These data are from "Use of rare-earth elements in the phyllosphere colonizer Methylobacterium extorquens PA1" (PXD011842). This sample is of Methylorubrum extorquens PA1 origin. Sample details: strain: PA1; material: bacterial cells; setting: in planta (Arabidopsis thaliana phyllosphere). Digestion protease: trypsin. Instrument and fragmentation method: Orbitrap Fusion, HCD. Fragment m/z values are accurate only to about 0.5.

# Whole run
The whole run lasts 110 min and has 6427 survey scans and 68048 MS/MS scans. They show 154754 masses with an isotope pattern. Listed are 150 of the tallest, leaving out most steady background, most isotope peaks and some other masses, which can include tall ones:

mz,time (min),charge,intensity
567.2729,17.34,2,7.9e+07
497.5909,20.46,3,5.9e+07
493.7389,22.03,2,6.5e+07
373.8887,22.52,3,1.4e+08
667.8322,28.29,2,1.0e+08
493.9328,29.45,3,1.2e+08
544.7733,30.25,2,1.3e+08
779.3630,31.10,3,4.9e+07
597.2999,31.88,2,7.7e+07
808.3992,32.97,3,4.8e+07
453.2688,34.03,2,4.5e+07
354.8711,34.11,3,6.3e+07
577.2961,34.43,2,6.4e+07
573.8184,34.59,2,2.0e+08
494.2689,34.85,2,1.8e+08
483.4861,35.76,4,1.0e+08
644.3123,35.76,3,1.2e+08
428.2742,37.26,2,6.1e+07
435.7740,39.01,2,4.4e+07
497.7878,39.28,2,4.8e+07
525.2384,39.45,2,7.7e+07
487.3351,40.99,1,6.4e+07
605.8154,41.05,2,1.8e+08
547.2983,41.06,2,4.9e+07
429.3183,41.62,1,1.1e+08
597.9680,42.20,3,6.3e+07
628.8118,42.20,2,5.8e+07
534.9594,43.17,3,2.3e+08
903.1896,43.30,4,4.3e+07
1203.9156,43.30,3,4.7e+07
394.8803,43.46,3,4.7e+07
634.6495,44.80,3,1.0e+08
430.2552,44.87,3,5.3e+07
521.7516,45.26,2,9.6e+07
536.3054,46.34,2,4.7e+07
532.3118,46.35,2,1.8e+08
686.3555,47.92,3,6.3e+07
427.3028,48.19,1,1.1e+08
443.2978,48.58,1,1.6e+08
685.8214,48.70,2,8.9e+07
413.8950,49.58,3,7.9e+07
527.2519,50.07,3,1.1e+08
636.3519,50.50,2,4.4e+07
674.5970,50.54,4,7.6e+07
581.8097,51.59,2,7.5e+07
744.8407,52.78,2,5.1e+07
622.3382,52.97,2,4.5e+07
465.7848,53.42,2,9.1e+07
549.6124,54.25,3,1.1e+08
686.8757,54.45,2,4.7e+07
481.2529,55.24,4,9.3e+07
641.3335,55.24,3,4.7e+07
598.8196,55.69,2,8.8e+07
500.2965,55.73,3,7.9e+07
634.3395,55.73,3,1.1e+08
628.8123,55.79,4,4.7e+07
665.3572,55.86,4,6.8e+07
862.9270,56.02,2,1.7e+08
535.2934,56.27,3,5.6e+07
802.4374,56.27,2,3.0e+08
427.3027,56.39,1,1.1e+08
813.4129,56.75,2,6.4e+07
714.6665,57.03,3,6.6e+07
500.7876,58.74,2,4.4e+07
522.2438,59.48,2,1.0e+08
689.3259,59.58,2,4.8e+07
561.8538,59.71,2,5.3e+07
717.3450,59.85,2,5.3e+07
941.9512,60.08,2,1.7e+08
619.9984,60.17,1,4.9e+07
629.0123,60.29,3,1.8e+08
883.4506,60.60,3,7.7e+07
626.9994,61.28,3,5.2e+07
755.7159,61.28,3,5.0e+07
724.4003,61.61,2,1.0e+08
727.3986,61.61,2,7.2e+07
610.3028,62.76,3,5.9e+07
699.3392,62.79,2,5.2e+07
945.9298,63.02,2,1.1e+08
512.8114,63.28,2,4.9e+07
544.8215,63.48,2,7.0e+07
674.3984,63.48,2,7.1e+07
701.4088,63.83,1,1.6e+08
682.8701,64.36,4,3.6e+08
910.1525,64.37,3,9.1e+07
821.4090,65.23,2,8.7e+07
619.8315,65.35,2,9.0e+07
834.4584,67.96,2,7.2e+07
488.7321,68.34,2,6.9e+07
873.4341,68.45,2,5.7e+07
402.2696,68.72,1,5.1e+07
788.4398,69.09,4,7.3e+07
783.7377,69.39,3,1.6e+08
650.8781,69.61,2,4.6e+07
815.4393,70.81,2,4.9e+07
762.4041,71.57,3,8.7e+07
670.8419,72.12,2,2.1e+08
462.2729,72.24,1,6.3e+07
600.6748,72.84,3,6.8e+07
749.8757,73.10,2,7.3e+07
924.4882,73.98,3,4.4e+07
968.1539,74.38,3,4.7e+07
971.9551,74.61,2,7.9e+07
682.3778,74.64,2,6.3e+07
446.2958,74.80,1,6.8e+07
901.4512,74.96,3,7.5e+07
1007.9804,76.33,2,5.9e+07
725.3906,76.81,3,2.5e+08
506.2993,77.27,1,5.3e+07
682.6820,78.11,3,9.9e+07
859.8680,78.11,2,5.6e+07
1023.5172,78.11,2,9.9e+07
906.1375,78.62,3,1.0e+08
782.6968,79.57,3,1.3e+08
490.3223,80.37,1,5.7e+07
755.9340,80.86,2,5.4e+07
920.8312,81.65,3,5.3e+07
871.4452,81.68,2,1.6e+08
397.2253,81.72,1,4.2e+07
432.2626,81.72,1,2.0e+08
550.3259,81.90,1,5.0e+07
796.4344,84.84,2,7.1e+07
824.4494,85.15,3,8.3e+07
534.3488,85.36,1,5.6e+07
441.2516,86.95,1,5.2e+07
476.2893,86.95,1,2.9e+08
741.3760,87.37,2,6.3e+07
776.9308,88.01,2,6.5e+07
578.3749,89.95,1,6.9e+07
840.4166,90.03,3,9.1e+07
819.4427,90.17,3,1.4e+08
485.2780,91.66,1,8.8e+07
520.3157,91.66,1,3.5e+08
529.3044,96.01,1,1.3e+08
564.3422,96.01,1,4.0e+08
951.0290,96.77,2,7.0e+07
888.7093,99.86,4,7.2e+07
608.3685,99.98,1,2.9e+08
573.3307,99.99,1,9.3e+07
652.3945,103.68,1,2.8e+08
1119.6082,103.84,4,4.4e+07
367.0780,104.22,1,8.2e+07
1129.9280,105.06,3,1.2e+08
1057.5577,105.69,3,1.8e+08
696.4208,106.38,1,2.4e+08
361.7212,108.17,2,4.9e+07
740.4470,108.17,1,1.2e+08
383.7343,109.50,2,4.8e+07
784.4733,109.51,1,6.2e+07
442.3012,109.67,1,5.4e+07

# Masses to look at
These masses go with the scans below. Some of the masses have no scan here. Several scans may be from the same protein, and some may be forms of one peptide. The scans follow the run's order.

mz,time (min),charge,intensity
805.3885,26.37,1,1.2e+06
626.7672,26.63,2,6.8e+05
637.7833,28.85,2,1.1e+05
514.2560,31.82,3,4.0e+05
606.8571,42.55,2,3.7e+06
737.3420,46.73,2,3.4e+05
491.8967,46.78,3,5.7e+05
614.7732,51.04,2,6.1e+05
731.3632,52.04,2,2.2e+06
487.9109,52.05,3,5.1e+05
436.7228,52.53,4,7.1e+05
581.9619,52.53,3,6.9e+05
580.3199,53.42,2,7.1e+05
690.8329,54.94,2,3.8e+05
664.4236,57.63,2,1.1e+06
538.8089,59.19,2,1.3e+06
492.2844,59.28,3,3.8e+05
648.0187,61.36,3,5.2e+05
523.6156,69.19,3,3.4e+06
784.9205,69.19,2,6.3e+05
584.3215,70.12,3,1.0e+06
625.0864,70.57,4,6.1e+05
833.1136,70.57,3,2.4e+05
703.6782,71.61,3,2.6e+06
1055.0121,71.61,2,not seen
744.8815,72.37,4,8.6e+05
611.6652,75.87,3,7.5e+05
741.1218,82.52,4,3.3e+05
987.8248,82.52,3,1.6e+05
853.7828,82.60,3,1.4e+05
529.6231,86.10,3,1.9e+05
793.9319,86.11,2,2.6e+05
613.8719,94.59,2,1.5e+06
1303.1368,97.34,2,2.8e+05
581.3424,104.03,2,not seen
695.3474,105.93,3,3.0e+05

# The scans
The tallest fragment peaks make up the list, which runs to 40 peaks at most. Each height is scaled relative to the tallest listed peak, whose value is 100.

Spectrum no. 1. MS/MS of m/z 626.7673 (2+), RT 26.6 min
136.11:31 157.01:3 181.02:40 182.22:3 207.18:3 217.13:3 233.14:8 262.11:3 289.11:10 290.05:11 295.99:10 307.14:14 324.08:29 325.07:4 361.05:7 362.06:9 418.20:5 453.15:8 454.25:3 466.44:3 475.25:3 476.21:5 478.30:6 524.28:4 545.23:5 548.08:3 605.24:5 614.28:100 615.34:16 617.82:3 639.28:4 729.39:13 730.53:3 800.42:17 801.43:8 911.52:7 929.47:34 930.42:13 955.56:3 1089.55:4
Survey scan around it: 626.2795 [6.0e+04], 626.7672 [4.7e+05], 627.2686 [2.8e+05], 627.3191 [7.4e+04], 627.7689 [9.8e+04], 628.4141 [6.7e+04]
What it could be:
* YC[Carbamidomethyl]EADPVEGGR, 99%
From: Phosphoribosylformylglycinamidine synthase subunit PurL (purL, A0AAX3WEU2, Methylorubrum extorquens)
What each peak is: y3 (289.11); a2 (295.99); b2 (324.08); y4 (418.20); b3 (453.15); b3 M+1 (454.25); b4 (524.28); y10^2+ (545.23); y6 (614.28); y6 M+1 (615.34); precursor-H2O^2+ (617.82); b5 (639.28); y7 (729.39); y7 M+1 (730.53); y8 (800.42); y8 M+1 (801.43); y9-H2O (911.52); y9 (929.47); y9 M+1 (930.42); y10 (1089.55)

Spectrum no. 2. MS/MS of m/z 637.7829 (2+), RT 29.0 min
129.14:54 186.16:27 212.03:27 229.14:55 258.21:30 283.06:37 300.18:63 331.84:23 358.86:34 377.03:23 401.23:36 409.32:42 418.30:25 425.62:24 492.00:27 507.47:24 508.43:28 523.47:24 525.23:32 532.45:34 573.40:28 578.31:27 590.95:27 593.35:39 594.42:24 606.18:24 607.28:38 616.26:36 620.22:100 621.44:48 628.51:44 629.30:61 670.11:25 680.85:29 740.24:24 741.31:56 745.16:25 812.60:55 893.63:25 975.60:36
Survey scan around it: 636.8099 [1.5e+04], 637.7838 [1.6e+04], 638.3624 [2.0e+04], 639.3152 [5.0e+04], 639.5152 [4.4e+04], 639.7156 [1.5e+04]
What it could be:
* NNAYAYATAC[Carbamidomethyl]R, 99%
From: Uncharacterized protein (TK0001_5286, A0A2N9AX07, Methylorubrum extorquens)
What each peak is: b2-NH3 (212.03); b2 (229.14); b3-NH3 (283.06); b3 (300.18); y4 (507.47); y5 (578.31); precursor-H2O^2+ (628.51); y6 (741.31); y7 (812.60); y8 (975.60)

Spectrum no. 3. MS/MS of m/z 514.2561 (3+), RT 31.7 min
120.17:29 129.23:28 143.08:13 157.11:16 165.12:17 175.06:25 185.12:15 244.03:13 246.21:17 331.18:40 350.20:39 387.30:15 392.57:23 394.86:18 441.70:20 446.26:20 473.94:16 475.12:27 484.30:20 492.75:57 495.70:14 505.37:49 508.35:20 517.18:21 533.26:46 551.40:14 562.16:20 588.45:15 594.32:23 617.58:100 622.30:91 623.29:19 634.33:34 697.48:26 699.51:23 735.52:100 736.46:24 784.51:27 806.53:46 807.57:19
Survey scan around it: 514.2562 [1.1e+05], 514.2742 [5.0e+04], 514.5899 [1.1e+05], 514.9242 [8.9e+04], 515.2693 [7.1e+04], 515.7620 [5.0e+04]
What it could be:
* RFC[Carbamidomethyl]SALATTSDGVR, 99%
From: Uncharacterized protein (TK0001_5286, A0A2N9AX07, Methylorubrum extorquens)
What each peak is: imm. F (120.17); a1 (129.23); y1-H2O (157.11); y1 (175.06); y3 (331.18); b7-H2O^2+ or y8-H2O^2+ (394.86); y4 (446.26); y10^2+ or b9-H2O^2+ (495.70); precursor-H2O^3+ (508.35); y5 (533.26); b4 (551.40); a5 (594.32); b5 (622.30); b5 M+1 (623.29); y6 (634.33); y7 or b6 (735.52); y8 or b7 (806.53)

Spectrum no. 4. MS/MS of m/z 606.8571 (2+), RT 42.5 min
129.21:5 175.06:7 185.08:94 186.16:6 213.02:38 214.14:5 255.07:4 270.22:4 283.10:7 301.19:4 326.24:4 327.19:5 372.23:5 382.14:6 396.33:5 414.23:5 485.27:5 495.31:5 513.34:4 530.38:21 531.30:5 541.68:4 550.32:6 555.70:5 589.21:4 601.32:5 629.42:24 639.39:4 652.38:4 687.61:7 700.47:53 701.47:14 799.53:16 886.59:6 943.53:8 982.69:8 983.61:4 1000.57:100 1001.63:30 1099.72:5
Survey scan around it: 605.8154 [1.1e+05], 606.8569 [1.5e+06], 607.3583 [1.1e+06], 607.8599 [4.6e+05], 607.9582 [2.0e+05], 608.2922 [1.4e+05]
What it could be:
* IVGGSVAVNQLR, 99%
From: Two component, sigma54 specific, transcriptional regulator, Fis family (Mchl_3050, B7KRF2, Methylorubrum extorquens)
What each peak is: y1 (175.06); a2 (185.08); b2 (213.02); b4 (327.19); b5-H2O (396.33); b5 (414.23); a6 (485.27); b6-H2O (495.31); y4 (530.38); y4 M+1 (531.30); y11^2+ (550.32); y5 (629.42); y6 (700.47); y6 M+1 (701.47); y7 (799.53); y8 (886.59); y9 (943.53); y10-H2O (982.69); y10 (1000.57); y10 M+1 (1001.63); y11 (1099.72)

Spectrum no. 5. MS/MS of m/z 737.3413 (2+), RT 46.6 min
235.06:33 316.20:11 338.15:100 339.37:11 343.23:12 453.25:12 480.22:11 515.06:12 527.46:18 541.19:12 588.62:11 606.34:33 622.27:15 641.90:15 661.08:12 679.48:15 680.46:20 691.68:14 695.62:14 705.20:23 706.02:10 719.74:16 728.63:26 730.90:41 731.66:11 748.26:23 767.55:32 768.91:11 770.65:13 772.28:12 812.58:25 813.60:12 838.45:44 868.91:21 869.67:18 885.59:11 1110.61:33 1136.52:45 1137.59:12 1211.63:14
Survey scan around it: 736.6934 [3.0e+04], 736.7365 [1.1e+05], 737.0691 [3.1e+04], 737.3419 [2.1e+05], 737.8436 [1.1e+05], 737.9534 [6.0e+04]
What it could be:
* DFTGSQAWKDYR, 99%
From: Antibiotic biosynthesis monooxygenase (TK0001_3169, A0A2N9AQY4, Methylorubrum extorquens)
What each peak is: a2 (235.06); y2 (338.15); y3 (453.25); a5 (480.22); y8^2+ (527.46); y10^2+ (606.34); precursor-H2O^2+ (728.63); y5 (767.55); y6 (838.45); y9 (1110.61); b10 (1136.52); b10 M+1 (1137.59); y10 (1211.63)

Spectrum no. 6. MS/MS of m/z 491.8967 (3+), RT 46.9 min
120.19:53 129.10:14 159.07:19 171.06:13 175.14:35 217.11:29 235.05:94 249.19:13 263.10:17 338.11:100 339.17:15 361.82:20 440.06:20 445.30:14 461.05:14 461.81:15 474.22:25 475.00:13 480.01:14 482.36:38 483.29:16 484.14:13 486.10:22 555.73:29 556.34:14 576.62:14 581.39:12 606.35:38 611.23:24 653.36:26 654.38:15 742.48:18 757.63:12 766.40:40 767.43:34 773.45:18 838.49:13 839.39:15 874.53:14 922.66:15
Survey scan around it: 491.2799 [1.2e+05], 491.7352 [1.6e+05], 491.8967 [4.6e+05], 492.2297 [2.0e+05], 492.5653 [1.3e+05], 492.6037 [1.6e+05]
Same neutral mass as scan 5, at another charge and at about the same time. Shared peaks include that scan's y2, y6 and y10^2+.
What it could be:
* DFTGSQAWKDYR, 99%
From: Antibiotic biosynthesis monooxygenase (TK0001_3169, A0A2N9AQY4, Methylorubrum extorquens)
What each peak is: imm. F (120.19); imm. W (159.07); y1 (175.14); a2 (235.05); b2 (263.10); y2 (338.11); precursor-H2O^3+ (486.10); y9^2+ (555.73); y4 (581.39); y10^2+ (606.35); y6 (838.49)

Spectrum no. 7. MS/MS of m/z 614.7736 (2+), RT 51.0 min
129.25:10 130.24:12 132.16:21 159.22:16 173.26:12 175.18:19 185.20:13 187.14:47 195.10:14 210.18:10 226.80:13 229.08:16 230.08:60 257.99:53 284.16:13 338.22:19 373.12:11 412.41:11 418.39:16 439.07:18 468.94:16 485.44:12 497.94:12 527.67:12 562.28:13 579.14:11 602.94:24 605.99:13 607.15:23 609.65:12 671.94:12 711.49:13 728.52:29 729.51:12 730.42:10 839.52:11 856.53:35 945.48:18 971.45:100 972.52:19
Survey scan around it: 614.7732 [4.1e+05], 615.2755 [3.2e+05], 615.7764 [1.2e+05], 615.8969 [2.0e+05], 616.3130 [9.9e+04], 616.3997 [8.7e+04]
What it could be:
* AWDQNFEYR, 99%
From: Uncharacterized protein (TK0001_3184, A0A2N9AR20, Methylorubrum extorquens)
What each peak is: imm. W (159.22); y1 (175.18); a2 (230.08); b2 (257.99); y2 (338.22); b3 (373.12); precursor-H2O^2+ (605.99); y5 (728.52); y5 M+1 (729.51); y6 (856.53); y7 (971.45); y7 M+1 (972.52)

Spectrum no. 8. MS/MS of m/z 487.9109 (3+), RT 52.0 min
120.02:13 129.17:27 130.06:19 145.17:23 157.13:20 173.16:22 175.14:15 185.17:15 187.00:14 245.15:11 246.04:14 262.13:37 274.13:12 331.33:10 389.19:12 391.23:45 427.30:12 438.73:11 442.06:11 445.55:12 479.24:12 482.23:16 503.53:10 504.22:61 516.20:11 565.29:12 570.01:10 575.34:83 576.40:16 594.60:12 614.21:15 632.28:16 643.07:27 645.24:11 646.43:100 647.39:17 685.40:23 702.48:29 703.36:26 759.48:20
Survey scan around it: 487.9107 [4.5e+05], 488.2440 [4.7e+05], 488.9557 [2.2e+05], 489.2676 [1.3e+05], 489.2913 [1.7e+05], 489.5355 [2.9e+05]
What it could be:
* TAAGSDEALAAIESR, 99%
From: Two component, sigma54 specific, transcriptional regulator, Fis family (Mchl_3050, B7KRF2, Methylorubrum extorquens)
What each peak is: a2 (145.17); y1-H2O (157.13); b2 (173.16); y1 (175.14); y2-NH3 (245.15); y2 (262.13); y3 (391.23); precursor-H2O^3+ (482.23); y4 (504.22); y5 (575.34); y5 M+1 (576.40); b7 (632.28); y6 (646.43); y6 M+1 (647.39); y7 (759.48)

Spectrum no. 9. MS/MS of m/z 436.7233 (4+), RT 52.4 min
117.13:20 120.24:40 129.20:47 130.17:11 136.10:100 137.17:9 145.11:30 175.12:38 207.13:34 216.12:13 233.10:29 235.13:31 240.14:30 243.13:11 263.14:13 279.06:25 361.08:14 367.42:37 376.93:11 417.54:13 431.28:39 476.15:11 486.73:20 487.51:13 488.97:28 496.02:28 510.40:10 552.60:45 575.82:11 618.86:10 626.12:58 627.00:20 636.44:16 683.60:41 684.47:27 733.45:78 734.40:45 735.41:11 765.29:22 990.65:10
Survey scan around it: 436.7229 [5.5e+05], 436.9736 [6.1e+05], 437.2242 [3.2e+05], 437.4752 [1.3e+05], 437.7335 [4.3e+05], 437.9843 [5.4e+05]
What it could be:
* SGAYDFIEKPFKADR, 99%
From: Two component, sigma54 specific, transcriptional regulator, Fis family (Mchl_3050, B7KRF2, Methylorubrum extorquens)
What each peak is: a2 (117.13); imm. F (120.24); imm. Y (136.10); b2 (145.11); y1 (175.12); b3 (216.12); y6^2+ (367.42); y7^2+ (431.28); b5-H2O (476.15); y8^2+ (496.02); y12^3+ (510.40); y9^2+ (552.60); y10^2+ (626.12); y5 (636.44); y11^2+ (683.60); y6 (733.45); y6 M+1 (734.40); y12^2+ (765.29); y8 (990.65)

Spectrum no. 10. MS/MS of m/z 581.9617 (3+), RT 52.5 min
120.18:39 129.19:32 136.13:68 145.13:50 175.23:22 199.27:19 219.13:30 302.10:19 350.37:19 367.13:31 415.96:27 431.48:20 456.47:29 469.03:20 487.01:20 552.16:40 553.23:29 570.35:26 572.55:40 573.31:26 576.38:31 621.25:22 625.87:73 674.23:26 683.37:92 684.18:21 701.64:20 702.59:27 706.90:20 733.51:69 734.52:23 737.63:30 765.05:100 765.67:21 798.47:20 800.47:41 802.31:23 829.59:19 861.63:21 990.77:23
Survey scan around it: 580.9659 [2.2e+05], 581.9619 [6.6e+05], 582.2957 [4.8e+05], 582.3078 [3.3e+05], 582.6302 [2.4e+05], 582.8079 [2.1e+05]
Same neutral mass as scan 9, in a different charge state and at about the same time. Shared peaks include scan 9's y1, y6, y7^2+, y8, y9^2+, y10^2+, y11^2+ and y12^2+.
What it could be:
* SGAYDFIEKPFKADR, 99%
From: Two component, sigma54 specific, transcriptional regulator, Fis family (Mchl_3050, B7KRF2, Methylorubrum extorquens)
What each peak is: imm. F (120.18); imm. Y (136.13); b2 (145.13); y1 (175.23); y7^2+ (431.48); y8-H2O^2+ (487.01); y9^2+ (552.16); precursor-H2O^3+ (576.38); y10^2+ (625.87); y11^2+ (683.37); y6 (733.51); y6 M+1 (734.52); y12^2+ (765.05); y13^2+ (800.47); y7 (861.63); y8 (990.77)

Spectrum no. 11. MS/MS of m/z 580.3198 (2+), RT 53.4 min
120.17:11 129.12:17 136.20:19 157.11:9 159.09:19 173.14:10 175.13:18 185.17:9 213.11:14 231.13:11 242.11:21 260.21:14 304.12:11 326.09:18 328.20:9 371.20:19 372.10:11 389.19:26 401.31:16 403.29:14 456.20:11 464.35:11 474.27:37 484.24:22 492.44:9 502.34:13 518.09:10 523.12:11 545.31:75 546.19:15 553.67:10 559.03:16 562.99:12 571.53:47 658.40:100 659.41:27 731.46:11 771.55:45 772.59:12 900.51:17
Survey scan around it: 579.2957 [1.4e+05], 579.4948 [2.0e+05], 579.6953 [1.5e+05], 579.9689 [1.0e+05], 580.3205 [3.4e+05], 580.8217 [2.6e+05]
What it could be:
* TGTEILAAVER, 99%
From: Ribonuclease D (rnd, A0A2N9AQ72, Methylorubrum extorquens)
What each peak is: y1-H2O (157.11); b2 (159.09); y1 (175.13); b3-H2O (242.11); b3 (260.21); y2 (304.12); b4-H2O (371.20); b4 (389.19); y3 (403.29); y4 (474.27); b5-H2O (484.24); b5 (502.34); y5 (545.31); y5 M+1 (546.19); precursor-H2O^2+ (571.53); y6 (658.40); y6 M+1 (659.41); y7 (771.55); y7 M+1 (772.59); y8 (900.51)

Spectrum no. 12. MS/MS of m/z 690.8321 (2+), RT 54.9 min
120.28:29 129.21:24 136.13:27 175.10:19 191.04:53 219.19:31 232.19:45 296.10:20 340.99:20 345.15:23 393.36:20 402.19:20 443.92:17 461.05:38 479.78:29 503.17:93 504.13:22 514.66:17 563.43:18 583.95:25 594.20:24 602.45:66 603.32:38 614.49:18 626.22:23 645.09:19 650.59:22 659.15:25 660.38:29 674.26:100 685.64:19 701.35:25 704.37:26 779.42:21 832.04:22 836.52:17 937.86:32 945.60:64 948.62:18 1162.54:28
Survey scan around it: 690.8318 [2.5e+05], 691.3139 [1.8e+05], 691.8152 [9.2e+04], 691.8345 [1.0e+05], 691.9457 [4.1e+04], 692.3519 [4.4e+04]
What it could be:
* AFGC[Carbamidomethyl]DEVVTGIGR, 99%
From: Amidohydrolase (KEC54_15155, A0AAX3W9A0, Methylorubrum extorquens)
What each peak is: imm. F (120.28); y1 (175.10); a2 (191.04); b2 (219.19); y2 (232.19); y3 (345.15); y4 (402.19); y5 (503.17); y5 M+1 (504.13); y6 (602.45); y7 (701.35); b7 (779.42); y9 (945.60); y11 (1162.54)

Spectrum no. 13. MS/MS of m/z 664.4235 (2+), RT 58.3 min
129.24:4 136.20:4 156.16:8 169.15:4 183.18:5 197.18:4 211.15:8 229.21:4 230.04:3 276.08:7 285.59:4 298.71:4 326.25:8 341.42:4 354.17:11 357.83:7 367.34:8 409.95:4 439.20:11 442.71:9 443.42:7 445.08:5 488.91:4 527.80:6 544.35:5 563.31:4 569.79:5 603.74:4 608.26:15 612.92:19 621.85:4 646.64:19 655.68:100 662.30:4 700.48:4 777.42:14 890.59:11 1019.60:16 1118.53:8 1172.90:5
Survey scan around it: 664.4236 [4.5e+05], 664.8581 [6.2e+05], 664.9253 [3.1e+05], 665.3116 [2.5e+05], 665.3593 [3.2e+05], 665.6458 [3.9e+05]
What it could be: unassigned

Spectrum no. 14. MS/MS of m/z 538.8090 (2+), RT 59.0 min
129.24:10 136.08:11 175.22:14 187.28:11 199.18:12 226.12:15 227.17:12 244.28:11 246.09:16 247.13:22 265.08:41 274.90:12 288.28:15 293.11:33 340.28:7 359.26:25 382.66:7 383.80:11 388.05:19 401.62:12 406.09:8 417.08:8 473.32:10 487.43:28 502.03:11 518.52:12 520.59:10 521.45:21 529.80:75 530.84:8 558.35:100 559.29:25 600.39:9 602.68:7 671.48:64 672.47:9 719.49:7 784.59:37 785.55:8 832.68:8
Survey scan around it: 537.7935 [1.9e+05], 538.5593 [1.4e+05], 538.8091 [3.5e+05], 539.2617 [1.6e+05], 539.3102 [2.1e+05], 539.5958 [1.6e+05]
What it could be:
* EYLIAQIAR, 99%
From: Two component, sigma54 specific, transcriptional regulator, Fis family (Mchl_3050, B7KRF2, Methylorubrum extorquens)
What each peak is: imm. Y (136.08); y1 (175.22); y4^2+ (244.28); y2 (246.09); a2 (265.08); b2 (293.11); y3 (359.26); b3 (406.09); y4 (487.43); precursor-H2O^2+ (529.80); y5 (558.35); y5 M+1 (559.29); y6 (671.48); y6 M+1 (672.47); y7 (784.59); y7 M+1 (785.55)

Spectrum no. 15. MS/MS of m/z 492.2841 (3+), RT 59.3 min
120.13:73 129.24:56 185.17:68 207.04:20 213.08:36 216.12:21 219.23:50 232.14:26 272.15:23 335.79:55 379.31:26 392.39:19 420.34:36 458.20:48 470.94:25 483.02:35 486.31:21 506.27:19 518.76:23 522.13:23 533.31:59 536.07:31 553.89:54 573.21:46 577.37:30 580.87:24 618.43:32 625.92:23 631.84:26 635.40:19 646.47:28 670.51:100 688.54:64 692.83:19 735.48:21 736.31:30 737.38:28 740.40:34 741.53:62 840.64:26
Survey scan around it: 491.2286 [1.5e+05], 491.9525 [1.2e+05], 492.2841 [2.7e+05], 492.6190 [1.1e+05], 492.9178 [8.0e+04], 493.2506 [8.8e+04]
What it could be:
* VLGVHEVAPDLLGR, 99%
From: Phosphatidate cytidylyltransferase (BK022_21630, A0A1S1P1C6, Methylorubrum extorquens)
What each peak is: a2 (185.17); b2 (213.08); y2 (232.14); y6^2+ (335.79); y4 (458.20); precursor-H2O^3+ (486.31); b5 (506.27); y10^2+ (553.89); y5 (573.21); y12^2+ (631.84); b6 (635.40); y6 (670.51); y13^2+ (688.54); y7 (741.53); y8 (840.64)

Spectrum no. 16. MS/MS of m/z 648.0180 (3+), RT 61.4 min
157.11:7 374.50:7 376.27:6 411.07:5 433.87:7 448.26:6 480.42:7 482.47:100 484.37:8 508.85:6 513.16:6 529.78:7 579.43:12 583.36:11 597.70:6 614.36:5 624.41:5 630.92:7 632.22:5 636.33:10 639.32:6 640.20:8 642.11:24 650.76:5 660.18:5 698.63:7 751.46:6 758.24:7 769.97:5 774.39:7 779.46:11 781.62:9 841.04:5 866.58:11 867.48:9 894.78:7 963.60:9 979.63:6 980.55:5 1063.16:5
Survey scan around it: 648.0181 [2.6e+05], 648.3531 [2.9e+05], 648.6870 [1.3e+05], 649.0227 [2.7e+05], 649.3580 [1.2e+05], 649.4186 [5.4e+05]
What it could be:
* GGHIVDVTAEPPADVPLVR, 90%
From: N-acetylglucosamine-6-phosphate deacetylase (Mchl_4694, B7KQS7, Methylorubrum extorquens)
What each peak is: y1-H2O (157.11); y8^2+ (433.87); y9^2+ (482.47); y4 (484.37); b11-H2O^2+ (529.78); b6 (579.43); y5 (583.36); precursor-H2O^3+ (642.11); b8 (779.46); y8 (866.58); y9 (963.60); b10 (979.63)

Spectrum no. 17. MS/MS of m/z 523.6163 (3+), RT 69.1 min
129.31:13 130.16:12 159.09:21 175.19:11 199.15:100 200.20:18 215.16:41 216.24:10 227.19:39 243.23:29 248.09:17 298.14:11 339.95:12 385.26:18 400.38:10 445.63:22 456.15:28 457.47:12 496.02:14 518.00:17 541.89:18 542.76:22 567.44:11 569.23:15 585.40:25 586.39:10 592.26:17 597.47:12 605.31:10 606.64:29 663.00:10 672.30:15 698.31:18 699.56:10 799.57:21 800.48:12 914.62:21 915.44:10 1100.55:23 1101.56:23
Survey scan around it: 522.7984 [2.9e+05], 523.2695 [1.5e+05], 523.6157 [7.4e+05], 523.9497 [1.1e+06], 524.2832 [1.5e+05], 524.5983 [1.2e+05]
What it could be:
* LLIEWDTLEAHTK, 99%
From: Antibiotic biosynthesis monooxygenase (TK0001_3169, A0A2N9AQY4, Methylorubrum extorquens)
What each peak is: imm. W (159.09); a2 (199.15); b2 (227.19); y2 (248.09); y3 (385.26); y7^2+ (400.38); y4 (456.15); precursor-H2O^3+ (518.00); y9-H2O^2+ (541.89); y5 (585.40); y5 M+1 (586.39); y11-H2O^2+ (663.00); y11^2+ (672.30); y6 (698.31); y7 (799.57); y7 M+1 (800.48); y8 (914.62); y8 M+1 (915.44); y9 (1100.55)

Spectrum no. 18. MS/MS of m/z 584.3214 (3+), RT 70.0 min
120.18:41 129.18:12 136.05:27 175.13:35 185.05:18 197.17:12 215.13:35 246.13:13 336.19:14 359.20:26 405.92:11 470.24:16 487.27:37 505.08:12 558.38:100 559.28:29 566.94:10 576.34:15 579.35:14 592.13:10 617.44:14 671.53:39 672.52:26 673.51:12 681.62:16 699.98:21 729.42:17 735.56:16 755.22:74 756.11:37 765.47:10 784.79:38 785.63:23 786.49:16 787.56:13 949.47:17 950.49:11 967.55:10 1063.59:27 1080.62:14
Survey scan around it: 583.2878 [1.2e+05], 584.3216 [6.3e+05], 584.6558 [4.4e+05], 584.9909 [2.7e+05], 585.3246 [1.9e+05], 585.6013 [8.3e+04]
Relative to scan 14, this peptide measures about 674.34 Da heavier. Shared peaks include that scan's y1, y2, y3, y4, y5, y6 and y7. Moved by the same mass: that scan's b2 to 967.55 (b7 here), b3 to 1080.62 (b8 here).
What it could be:
* EIFEREYLIAQIAR, 99%
From: Two component, sigma54 specific, transcriptional regulator, Fis family (Mchl_3050, B7KRF2, Methylorubrum extorquens)
What each peak is: imm. F (120.18); imm. Y (136.05); y1 (175.13); a2 (215.13); y2 (246.13); y6^2+ (336.19); y3 (359.20); y4-NH3 (470.24); y4 (487.27); y5 (558.38); y5 M+1 (559.28); y6 (671.53); y11^2+ (681.62); y12^2+ (755.22); y7 (784.79); y7 M+1 (785.63); b7-H2O (949.47); b7-H2O M+1 (950.49); b7 (967.55); b8 (1080.62)

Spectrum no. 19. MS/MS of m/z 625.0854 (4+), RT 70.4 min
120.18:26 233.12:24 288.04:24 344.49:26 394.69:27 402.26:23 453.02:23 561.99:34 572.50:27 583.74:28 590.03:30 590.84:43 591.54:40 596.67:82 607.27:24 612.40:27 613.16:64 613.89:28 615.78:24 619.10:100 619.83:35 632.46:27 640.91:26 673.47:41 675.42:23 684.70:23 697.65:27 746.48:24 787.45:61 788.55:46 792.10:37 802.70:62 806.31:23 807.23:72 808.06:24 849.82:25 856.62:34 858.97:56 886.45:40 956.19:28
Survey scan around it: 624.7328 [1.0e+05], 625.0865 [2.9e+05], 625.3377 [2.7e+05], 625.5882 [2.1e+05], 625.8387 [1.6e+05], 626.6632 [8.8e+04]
What it could be:
* AGHPDLPVVMISGHGNIETAVAAIK, 99%
From: Two component, sigma54 specific, transcriptional regulator, Fis family (Mchl_3050, B7KRF2, Methylorubrum extorquens)
What each peak is: b8^2+ (394.69); y4 (402.26); y6 (572.50); b6 (591.54); y12^2+ (612.40); y13^2+ (640.91); y7 (673.47); y14-H2O^2+ (675.42); y14^2+ (684.70); b14-H2O^2+ (697.65); b8 (787.45); b16^2+ (792.10); y8 (802.70); y16^2+ (806.31); b9 (886.45)

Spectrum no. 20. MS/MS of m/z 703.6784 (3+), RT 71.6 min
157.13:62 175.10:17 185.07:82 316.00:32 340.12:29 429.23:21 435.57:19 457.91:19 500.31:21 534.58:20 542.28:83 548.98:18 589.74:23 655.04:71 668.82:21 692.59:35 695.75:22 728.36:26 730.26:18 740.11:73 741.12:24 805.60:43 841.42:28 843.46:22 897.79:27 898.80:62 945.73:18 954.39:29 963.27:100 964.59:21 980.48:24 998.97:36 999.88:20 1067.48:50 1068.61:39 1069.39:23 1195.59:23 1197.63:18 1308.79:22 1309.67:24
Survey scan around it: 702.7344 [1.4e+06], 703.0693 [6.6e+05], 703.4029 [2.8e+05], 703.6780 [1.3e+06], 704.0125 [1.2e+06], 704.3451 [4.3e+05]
What it could be:
* IAEDAMAVLQSHDWPGNVR, 99%
From: Two component, sigma54 specific, transcriptional regulator, Fis family (Mchl_3050, B7KRF2, Methylorubrum extorquens)
What each peak is: a2 or y1-H2O (157.13); y1 (175.10); b2 (185.07); b4 (429.23); b9^2+ (457.91); b5 (500.31); y9^2+ (534.58); y5 (542.28); y10-NH3^2+ or y10-H2O^2+ (589.74); y11^2+ (655.04); y6 (728.36); y13^2+ (740.11); y14^2+ (805.60); y7 (843.46); y16^2+ (898.80); y17-NH3^2+ or y17-H2O^2+ (954.39); y17^2+ (963.27); y8 (980.48); y18^2+ (998.97); y9 (1067.48); y9 M+1 (1068.61); y10 (1195.59)

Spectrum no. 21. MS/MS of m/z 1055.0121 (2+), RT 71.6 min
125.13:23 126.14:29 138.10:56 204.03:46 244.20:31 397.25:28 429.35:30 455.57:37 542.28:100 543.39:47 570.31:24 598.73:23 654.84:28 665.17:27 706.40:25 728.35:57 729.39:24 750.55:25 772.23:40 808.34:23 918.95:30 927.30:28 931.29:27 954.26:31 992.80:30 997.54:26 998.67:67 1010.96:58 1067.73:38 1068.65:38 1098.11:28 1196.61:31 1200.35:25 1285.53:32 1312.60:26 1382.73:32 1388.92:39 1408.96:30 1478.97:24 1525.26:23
The same neutral mass as scan 20, at another charge and at about the same time. Shared peaks include scan 20's b4, y5, y6, y9, y11^2+ and y18^2+.
What it could be:
* IAEDAMAVLQSHDWPGNVR, 90%
From: Two component, sigma54 specific, transcriptional regulator, Fis family (Mchl_3050, B7KRF2, Methylorubrum extorquens)
What each peak is: b4 (429.35); y5 (542.28); y5 M+1 (543.39); y10^2+ (598.73); y11^2+ (654.84); y6 (728.35); y6 M+1 (729.39); y18^2+ (998.67); y9 (1067.73); y13 (1478.97)

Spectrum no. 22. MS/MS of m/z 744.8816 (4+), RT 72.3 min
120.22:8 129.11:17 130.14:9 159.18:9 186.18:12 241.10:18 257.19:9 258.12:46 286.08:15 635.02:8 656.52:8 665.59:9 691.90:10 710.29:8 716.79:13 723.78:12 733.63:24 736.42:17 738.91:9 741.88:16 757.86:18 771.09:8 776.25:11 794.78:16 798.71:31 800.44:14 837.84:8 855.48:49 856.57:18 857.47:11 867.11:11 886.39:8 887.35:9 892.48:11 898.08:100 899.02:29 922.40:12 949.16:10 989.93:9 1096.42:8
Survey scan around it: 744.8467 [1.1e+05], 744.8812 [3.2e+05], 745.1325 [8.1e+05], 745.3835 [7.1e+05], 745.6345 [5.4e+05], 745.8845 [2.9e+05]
What it could be:
* WVYEQYDHFILGNTVQKPGGDAAIVR, 90%
From: Phosphoribosylformylglycinamidine synthase subunit PurL (purL, A0AAX3WEU2, Methylorubrum extorquens)
What each peak is: imm. F (120.22); imm. W (159.18); y2-NH3 (257.19); a2 (258.12); b2 (286.08); b9^2+ (635.02); y13^2+ (656.52); y15^2+ (741.88); y21^3+ (757.86); b12^2+ (776.25); y16^2+ (798.71); y22^3+ (800.44); y9 (855.48); y9 M+1 (856.57); y24^3+ (898.08)

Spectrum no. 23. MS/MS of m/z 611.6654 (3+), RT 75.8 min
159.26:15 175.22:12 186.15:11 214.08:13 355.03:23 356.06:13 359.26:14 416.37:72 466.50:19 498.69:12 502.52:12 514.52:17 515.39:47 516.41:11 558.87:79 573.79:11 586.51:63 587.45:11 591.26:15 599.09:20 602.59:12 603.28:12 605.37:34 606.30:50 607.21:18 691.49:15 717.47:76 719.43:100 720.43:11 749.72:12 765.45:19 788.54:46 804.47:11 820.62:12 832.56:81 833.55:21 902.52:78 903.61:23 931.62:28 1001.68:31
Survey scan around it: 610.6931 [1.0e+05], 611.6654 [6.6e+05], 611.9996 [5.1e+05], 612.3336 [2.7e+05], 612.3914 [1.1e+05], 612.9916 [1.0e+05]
What it could be:
* RYDGNILVNAMAVGLAR, 99%
From: Phosphoribosylformylglycinamidine synthase subunit PurL (purL, A0AAX3WEU2, Methylorubrum extorquens)
What each peak is: y1 (175.22); y3 (359.26); y4 (416.37); b8^2+ (466.50); b9-H2O^2+ (514.52); y5 (515.39); y5 M+1 (516.41); b10^2+ (558.87); y6 (586.51); y6 M+1 (587.45); b5 (606.30); b5 M+1 (607.21); y7 (717.47); b6 (719.43); b6 M+1 (720.43); y8 (788.54); a7 (804.47); b7 (832.56); b7 M+1 (833.55); y9 (902.52); y9 M+1 (903.61); b8 (931.62); y10 (1001.68)

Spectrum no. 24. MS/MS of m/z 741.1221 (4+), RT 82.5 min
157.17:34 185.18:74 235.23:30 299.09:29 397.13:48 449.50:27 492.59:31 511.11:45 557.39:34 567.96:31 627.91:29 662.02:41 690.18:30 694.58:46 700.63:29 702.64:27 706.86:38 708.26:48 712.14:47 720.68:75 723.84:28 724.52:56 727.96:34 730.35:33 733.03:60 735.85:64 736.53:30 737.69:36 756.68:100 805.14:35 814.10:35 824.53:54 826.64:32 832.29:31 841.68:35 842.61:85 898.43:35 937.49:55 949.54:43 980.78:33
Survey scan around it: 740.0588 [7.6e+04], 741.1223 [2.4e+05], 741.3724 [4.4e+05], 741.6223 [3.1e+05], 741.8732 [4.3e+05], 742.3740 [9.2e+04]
What it could be:
* ALVGREPTLTELGIVSAMWNEHC[Carbamidomethyl]SYK, 90%
From: Phosphoribosylformylglycinamidine synthase subunit PurL (purL, A0AAX3WEU2, Methylorubrum extorquens)
What each peak is: a2 (157.17); b2 (185.18); y3 (397.13); y4 (557.39); y9^2+ (627.91); y5 (694.58); b8 (824.53); y14^2+ (841.68); y7 (937.49)

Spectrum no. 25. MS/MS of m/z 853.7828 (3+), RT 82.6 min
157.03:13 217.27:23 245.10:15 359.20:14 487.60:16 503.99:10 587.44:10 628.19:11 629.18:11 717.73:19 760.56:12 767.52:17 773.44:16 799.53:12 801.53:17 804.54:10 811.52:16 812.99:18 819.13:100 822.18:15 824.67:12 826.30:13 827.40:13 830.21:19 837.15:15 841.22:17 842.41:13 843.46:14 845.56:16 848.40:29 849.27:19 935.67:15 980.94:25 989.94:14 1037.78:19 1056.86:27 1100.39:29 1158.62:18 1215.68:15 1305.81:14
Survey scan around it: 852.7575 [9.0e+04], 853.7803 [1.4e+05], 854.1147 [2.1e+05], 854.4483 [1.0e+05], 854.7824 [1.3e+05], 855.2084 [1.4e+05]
What it could be:
* MILEIAQIDVKPGSEAEFEAGIAK, 90%
From: Antibiotic biosynthesis monooxygenase (TK0001_3169, A0A2N9AQY4, Methylorubrum extorquens)
What each peak is: a2 (217.27); b2 (245.10); b4 (487.60); b11^2+ (628.19); y14^2+ (717.73); b7 (799.53); b15^2+ (812.99); y16^2+ (824.67); y9 (935.67); y19^2+ (980.94); y13 (1305.81)

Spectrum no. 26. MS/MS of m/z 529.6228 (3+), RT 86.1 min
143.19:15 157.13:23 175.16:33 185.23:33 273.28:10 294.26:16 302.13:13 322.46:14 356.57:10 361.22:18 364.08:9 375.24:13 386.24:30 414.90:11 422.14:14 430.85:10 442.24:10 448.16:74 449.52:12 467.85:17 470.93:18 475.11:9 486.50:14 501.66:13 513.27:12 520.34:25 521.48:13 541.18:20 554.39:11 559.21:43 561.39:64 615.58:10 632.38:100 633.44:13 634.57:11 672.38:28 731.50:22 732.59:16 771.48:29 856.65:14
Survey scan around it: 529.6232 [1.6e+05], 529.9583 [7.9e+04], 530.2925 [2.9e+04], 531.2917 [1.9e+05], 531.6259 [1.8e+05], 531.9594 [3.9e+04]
What it could be:
* IAPGFAADLVALSADR, 99%
From: N-acetylglucosamine-6-phosphate deacetylase (Mchl_4694, B7KQS7, Methylorubrum extorquens)
What each peak is: a2 or y1-H2O (157.13); y1 (175.16); b2 (185.23); y3 (361.22); y4 (448.16); b5 (486.50); y5 (561.39); y6 (632.38); y6 M+1 (633.44); y7 (731.50); b9 (856.65)

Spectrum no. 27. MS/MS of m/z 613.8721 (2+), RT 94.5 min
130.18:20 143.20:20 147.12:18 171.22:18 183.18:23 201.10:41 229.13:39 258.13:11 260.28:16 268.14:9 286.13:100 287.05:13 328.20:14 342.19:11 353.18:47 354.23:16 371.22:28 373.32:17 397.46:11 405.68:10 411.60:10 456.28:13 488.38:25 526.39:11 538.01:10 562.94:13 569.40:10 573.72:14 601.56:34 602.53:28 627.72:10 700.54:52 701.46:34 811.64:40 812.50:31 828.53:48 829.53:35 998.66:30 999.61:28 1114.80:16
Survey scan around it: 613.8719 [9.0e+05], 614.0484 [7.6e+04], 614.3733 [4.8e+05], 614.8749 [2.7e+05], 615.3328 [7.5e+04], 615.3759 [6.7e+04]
What it could be:
* LDGLQVLDLIK, 99%
From: Two component, sigma54 specific, transcriptional regulator, Fis family (Mchl_3050, B7KRF2, Methylorubrum extorquens)
What each peak is: y1-NH3 (130.18); y1 (147.12); a2 (201.10); b2 (229.13); a3 (258.13); y2 (260.28); b3-H2O (268.14); b3 (286.13); a4 (371.22); y3 (373.32); y4 (488.38); y5 (601.56); y6 (700.54); y7 (828.53); y9 (998.66)

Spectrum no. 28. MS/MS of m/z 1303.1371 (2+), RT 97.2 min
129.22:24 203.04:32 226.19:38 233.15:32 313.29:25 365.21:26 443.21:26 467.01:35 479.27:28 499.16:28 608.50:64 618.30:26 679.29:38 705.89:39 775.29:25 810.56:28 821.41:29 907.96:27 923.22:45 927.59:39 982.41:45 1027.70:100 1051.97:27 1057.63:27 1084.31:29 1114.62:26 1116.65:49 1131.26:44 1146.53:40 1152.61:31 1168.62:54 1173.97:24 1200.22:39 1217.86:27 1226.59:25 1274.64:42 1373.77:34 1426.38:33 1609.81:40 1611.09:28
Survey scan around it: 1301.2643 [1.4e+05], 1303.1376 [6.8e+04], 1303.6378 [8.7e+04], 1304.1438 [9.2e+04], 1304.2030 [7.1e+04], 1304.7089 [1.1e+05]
What it could be:
* AMVSPYFEAPPQVEHTELTLQAF, 60%
From: Antibiotic biosynthesis monooxygenase (TK0001_3169, A0A2N9AQY4, Methylorubrum extorquens), if the peptide is right
What each peak is: b2 (203.04); y3 (365.21); y7 (821.41); y20^2+ (1152.61); y14 (1609.81)

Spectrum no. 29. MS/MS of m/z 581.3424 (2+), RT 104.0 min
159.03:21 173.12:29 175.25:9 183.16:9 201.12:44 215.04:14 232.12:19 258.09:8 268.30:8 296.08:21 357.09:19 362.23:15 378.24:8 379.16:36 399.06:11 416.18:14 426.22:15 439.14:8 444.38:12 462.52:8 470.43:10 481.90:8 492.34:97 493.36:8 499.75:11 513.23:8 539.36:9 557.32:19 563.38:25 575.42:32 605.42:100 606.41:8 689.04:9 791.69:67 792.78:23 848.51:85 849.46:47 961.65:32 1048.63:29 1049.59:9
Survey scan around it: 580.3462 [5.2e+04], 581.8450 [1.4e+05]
What it could be:
* LSLGWLLFGR, 99%
From: Ferric uptake regulation protein (BK022_06500, A0A1S1P7Y8, Methylorubrum extorquens)
What each peak is: imm. W (159.03); a2 (173.12); y1 (175.25); b2-H2O (183.16); b2 (201.12); y2 (232.12); b3-H2O (296.08); y3-NH3 (362.23); y3 (379.16); y4 (492.34); y4 M+1 (493.36); b5-H2O (539.36); b5 (557.32); y5 (605.42); y5 M+1 (606.41); y6 (791.69); y6 M+1 (792.78); y7 (848.51); y7 M+1 (849.46); y8 (961.65); y9 (1048.63); y9 M+1 (1049.59)

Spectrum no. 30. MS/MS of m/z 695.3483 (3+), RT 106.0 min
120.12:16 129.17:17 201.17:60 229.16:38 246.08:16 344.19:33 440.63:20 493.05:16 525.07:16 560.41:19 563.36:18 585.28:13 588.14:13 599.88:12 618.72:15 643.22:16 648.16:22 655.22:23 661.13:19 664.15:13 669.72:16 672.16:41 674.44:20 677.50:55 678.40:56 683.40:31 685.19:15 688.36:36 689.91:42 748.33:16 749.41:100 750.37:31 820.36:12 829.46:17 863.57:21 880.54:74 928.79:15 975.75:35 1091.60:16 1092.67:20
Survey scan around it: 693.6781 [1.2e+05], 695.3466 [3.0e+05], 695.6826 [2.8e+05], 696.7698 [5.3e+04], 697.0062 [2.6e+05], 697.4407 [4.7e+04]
What it could be:
* DLDLKPFFDLMADESTVK, 99%
From: Ribonuclease D (rnd, A0A2N9AQ72, Methylorubrum extorquens)
What each peak is: imm. F (120.12); y1-H2O (129.17); a2 (201.17); b2 (229.16); y2 (246.08); b3 (344.19); y5 (563.36); b5 (585.28); y6 (678.40); y7 (749.41); b7 (829.46); y8 (880.54); y16^2+ (928.79); b9 (1091.60)

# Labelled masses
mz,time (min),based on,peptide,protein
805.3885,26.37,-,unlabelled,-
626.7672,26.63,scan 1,YC[Carbamidomethyl]EADPVEGGR,purL
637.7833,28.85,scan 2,NNAYAYATAC[Carbamidomethyl]R,Uncharacterized protein (A0A2N9AX07)
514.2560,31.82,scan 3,RFC[Carbamidomethyl]SALATTSDGVR,Uncharacterized protein (A0A2N9AX07)
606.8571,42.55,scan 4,IVGGSVAVNQLR,"Two component, sigma54 specific, transcriptional regulator, Fis family (B7KRF2)"
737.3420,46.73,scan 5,DFTGSQAWKDYR,Antibiotic biosynthesis monooxygenase (A0A2N9AQY4)
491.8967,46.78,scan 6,DFTGSQAWKDYR,Antibiotic biosynthesis monooxygenase (A0A2N9AQY4)
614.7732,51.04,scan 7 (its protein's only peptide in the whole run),AWDQNFEYR,Uncharacterized protein (A0A2N9AR20) (rests on one peptide)
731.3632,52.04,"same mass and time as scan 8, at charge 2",TAAGSDEALAAIESR,"Two component, sigma54 specific, transcriptional regulator, Fis family (B7KRF2)"
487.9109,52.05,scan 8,TAAGSDEALAAIESR,"Two component, sigma54 specific, transcriptional regulator, Fis family (B7KRF2)"
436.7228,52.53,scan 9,SGAYDFIEKPFKADR,"Two component, sigma54 specific, transcriptional regulator, Fis family (B7KRF2)"
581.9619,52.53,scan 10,SGAYDFIEKPFKADR,"Two component, sigma54 specific, transcriptional regulator, Fis family (B7KRF2)"
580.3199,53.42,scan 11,TGTEILAAVER,rnd
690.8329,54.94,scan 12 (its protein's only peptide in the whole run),AFGC[Carbamidomethyl]DEVVTGIGR,Amidohydrolase (A0AAX3W9A0) (rests on one peptide)
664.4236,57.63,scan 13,unlabelled,-
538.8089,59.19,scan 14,EYLIAQIAR,"Two component, sigma54 specific, transcriptional regulator, Fis family (B7KRF2)"
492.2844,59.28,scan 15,VLGVHEVAPDLLGR,Phosphatidate cytidylyltransferase (A0A1S1P1C6)
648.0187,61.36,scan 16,GGHIVDVTAEPPADVPLVR,N-acetylglucosamine-6-phosphate deacetylase (B7KQS7)
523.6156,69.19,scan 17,LLIEWDTLEAHTK,Antibiotic biosynthesis monooxygenase (A0A2N9AQY4)
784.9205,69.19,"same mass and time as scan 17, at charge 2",LLIEWDTLEAHTK,Antibiotic biosynthesis monooxygenase (A0A2N9AQY4)
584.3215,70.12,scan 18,EIFEREYLIAQIAR,"Two component, sigma54 specific, transcriptional regulator, Fis family (B7KRF2)"
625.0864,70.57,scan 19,AGHPDLPVVMISGHGNIETAVAAIK,"Two component, sigma54 specific, transcriptional regulator, Fis family (B7KRF2)"
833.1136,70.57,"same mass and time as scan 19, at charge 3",AGHPDLPVVMISGHGNIETAVAAIK,"Two component, sigma54 specific, transcriptional regulator, Fis family (B7KRF2)"
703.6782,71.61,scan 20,IAEDAMAVLQSHDWPGNVR,"Two component, sigma54 specific, transcriptional regulator, Fis family (B7KRF2)"
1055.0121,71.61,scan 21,IAEDAMAVLQSHDWPGNVR,"Two component, sigma54 specific, transcriptional regulator, Fis family (B7KRF2)"
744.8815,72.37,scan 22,WVYEQYDHFILGNTVQKPGGDAAIVR,purL
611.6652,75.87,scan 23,RYDGNILVNAMAVGLAR,purL
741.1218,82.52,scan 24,ALVGREPTLTELGIVSAMWNEHC[Carbamidomethyl]SYK,purL
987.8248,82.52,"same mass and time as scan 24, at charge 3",ALVGREPTLTELGIVSAMWNEHC[Carbamidomethyl]SYK,purL
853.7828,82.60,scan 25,MILEIAQIDVKPGSEAEFEAGIAK,Antibiotic biosynthesis monooxygenase (A0A2N9AQY4)
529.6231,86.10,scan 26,IAPGFAADLVALSADR,N-acetylglucosamine-6-phosphate deacetylase (B7KQS7)
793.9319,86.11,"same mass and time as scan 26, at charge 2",IAPGFAADLVALSADR,N-acetylglucosamine-6-phosphate deacetylase (B7KQS7)
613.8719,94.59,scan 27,LDGLQVLDLIK,"Two component, sigma54 specific, transcriptional regulator, Fis family (B7KRF2)"
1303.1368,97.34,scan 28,AMVSPYFEAPPQVEHTELTLQAF (uncertain),"Antibiotic biosynthesis monooxygenase (A0A2N9AQY4), if the peptide is right"
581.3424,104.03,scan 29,LSLGWLLFGR,Ferric uptake regulation protein (A0A1S1P7Y8)
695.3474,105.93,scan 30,DLDLKPFFDLMADESTVK,rnd

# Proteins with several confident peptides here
- Scans 1, 22, 23 and 24: 4 peptides of Phosphoribosylformylglycinamidine synthase subunit PurL (purL, A0AAX3WEU2, Methylorubrum extorquens). These scans cover residues 28-53, 174-190, 418-443 and 461-471 of its 741 residues.
- Scans 2 and 3: 2 peptides of Uncharacterized protein (TK0001_5286, A0A2N9AX07, Methylorubrum extorquens). These scans cover residues 98-111 and 141-151 of its 155 residues.
- Scans 4, 8, 9, 10, 14, 18, 19, 20, 21 and 27: 8 peptides of Two component, sigma54 specific, transcriptional regulator, Fis family (Mchl_3050, B7KRF2, Methylorubrum extorquens). These scans cover residues 31-45, 61-111, 142-153, 339-357 and 413-426 of its 456 residues.
- Scans 5, 6, 17 and 25: 3 peptides of Antibiotic biosynthesis monooxygenase (TK0001_3169, A0A2N9AQY4, Methylorubrum extorquens). These scans cover residues 1-24 and 52-76 of its 99 residues. Scan 28 may belong here too.
- Scans 11 and 30: 2 peptides of Ribonuclease D (rnd, A0A2N9AQ72, Methylorubrum extorquens). These scans cover residues 60-77 and 272-282 of its 384 residues.
- Scans 16 and 26: 2 peptides of N-acetylglucosamine-6-phosphate deacetylase (Mchl_4694, B7KQS7, Methylorubrum extorquens). These scans cover residues 33-51 and 360-375 of its 388 residues.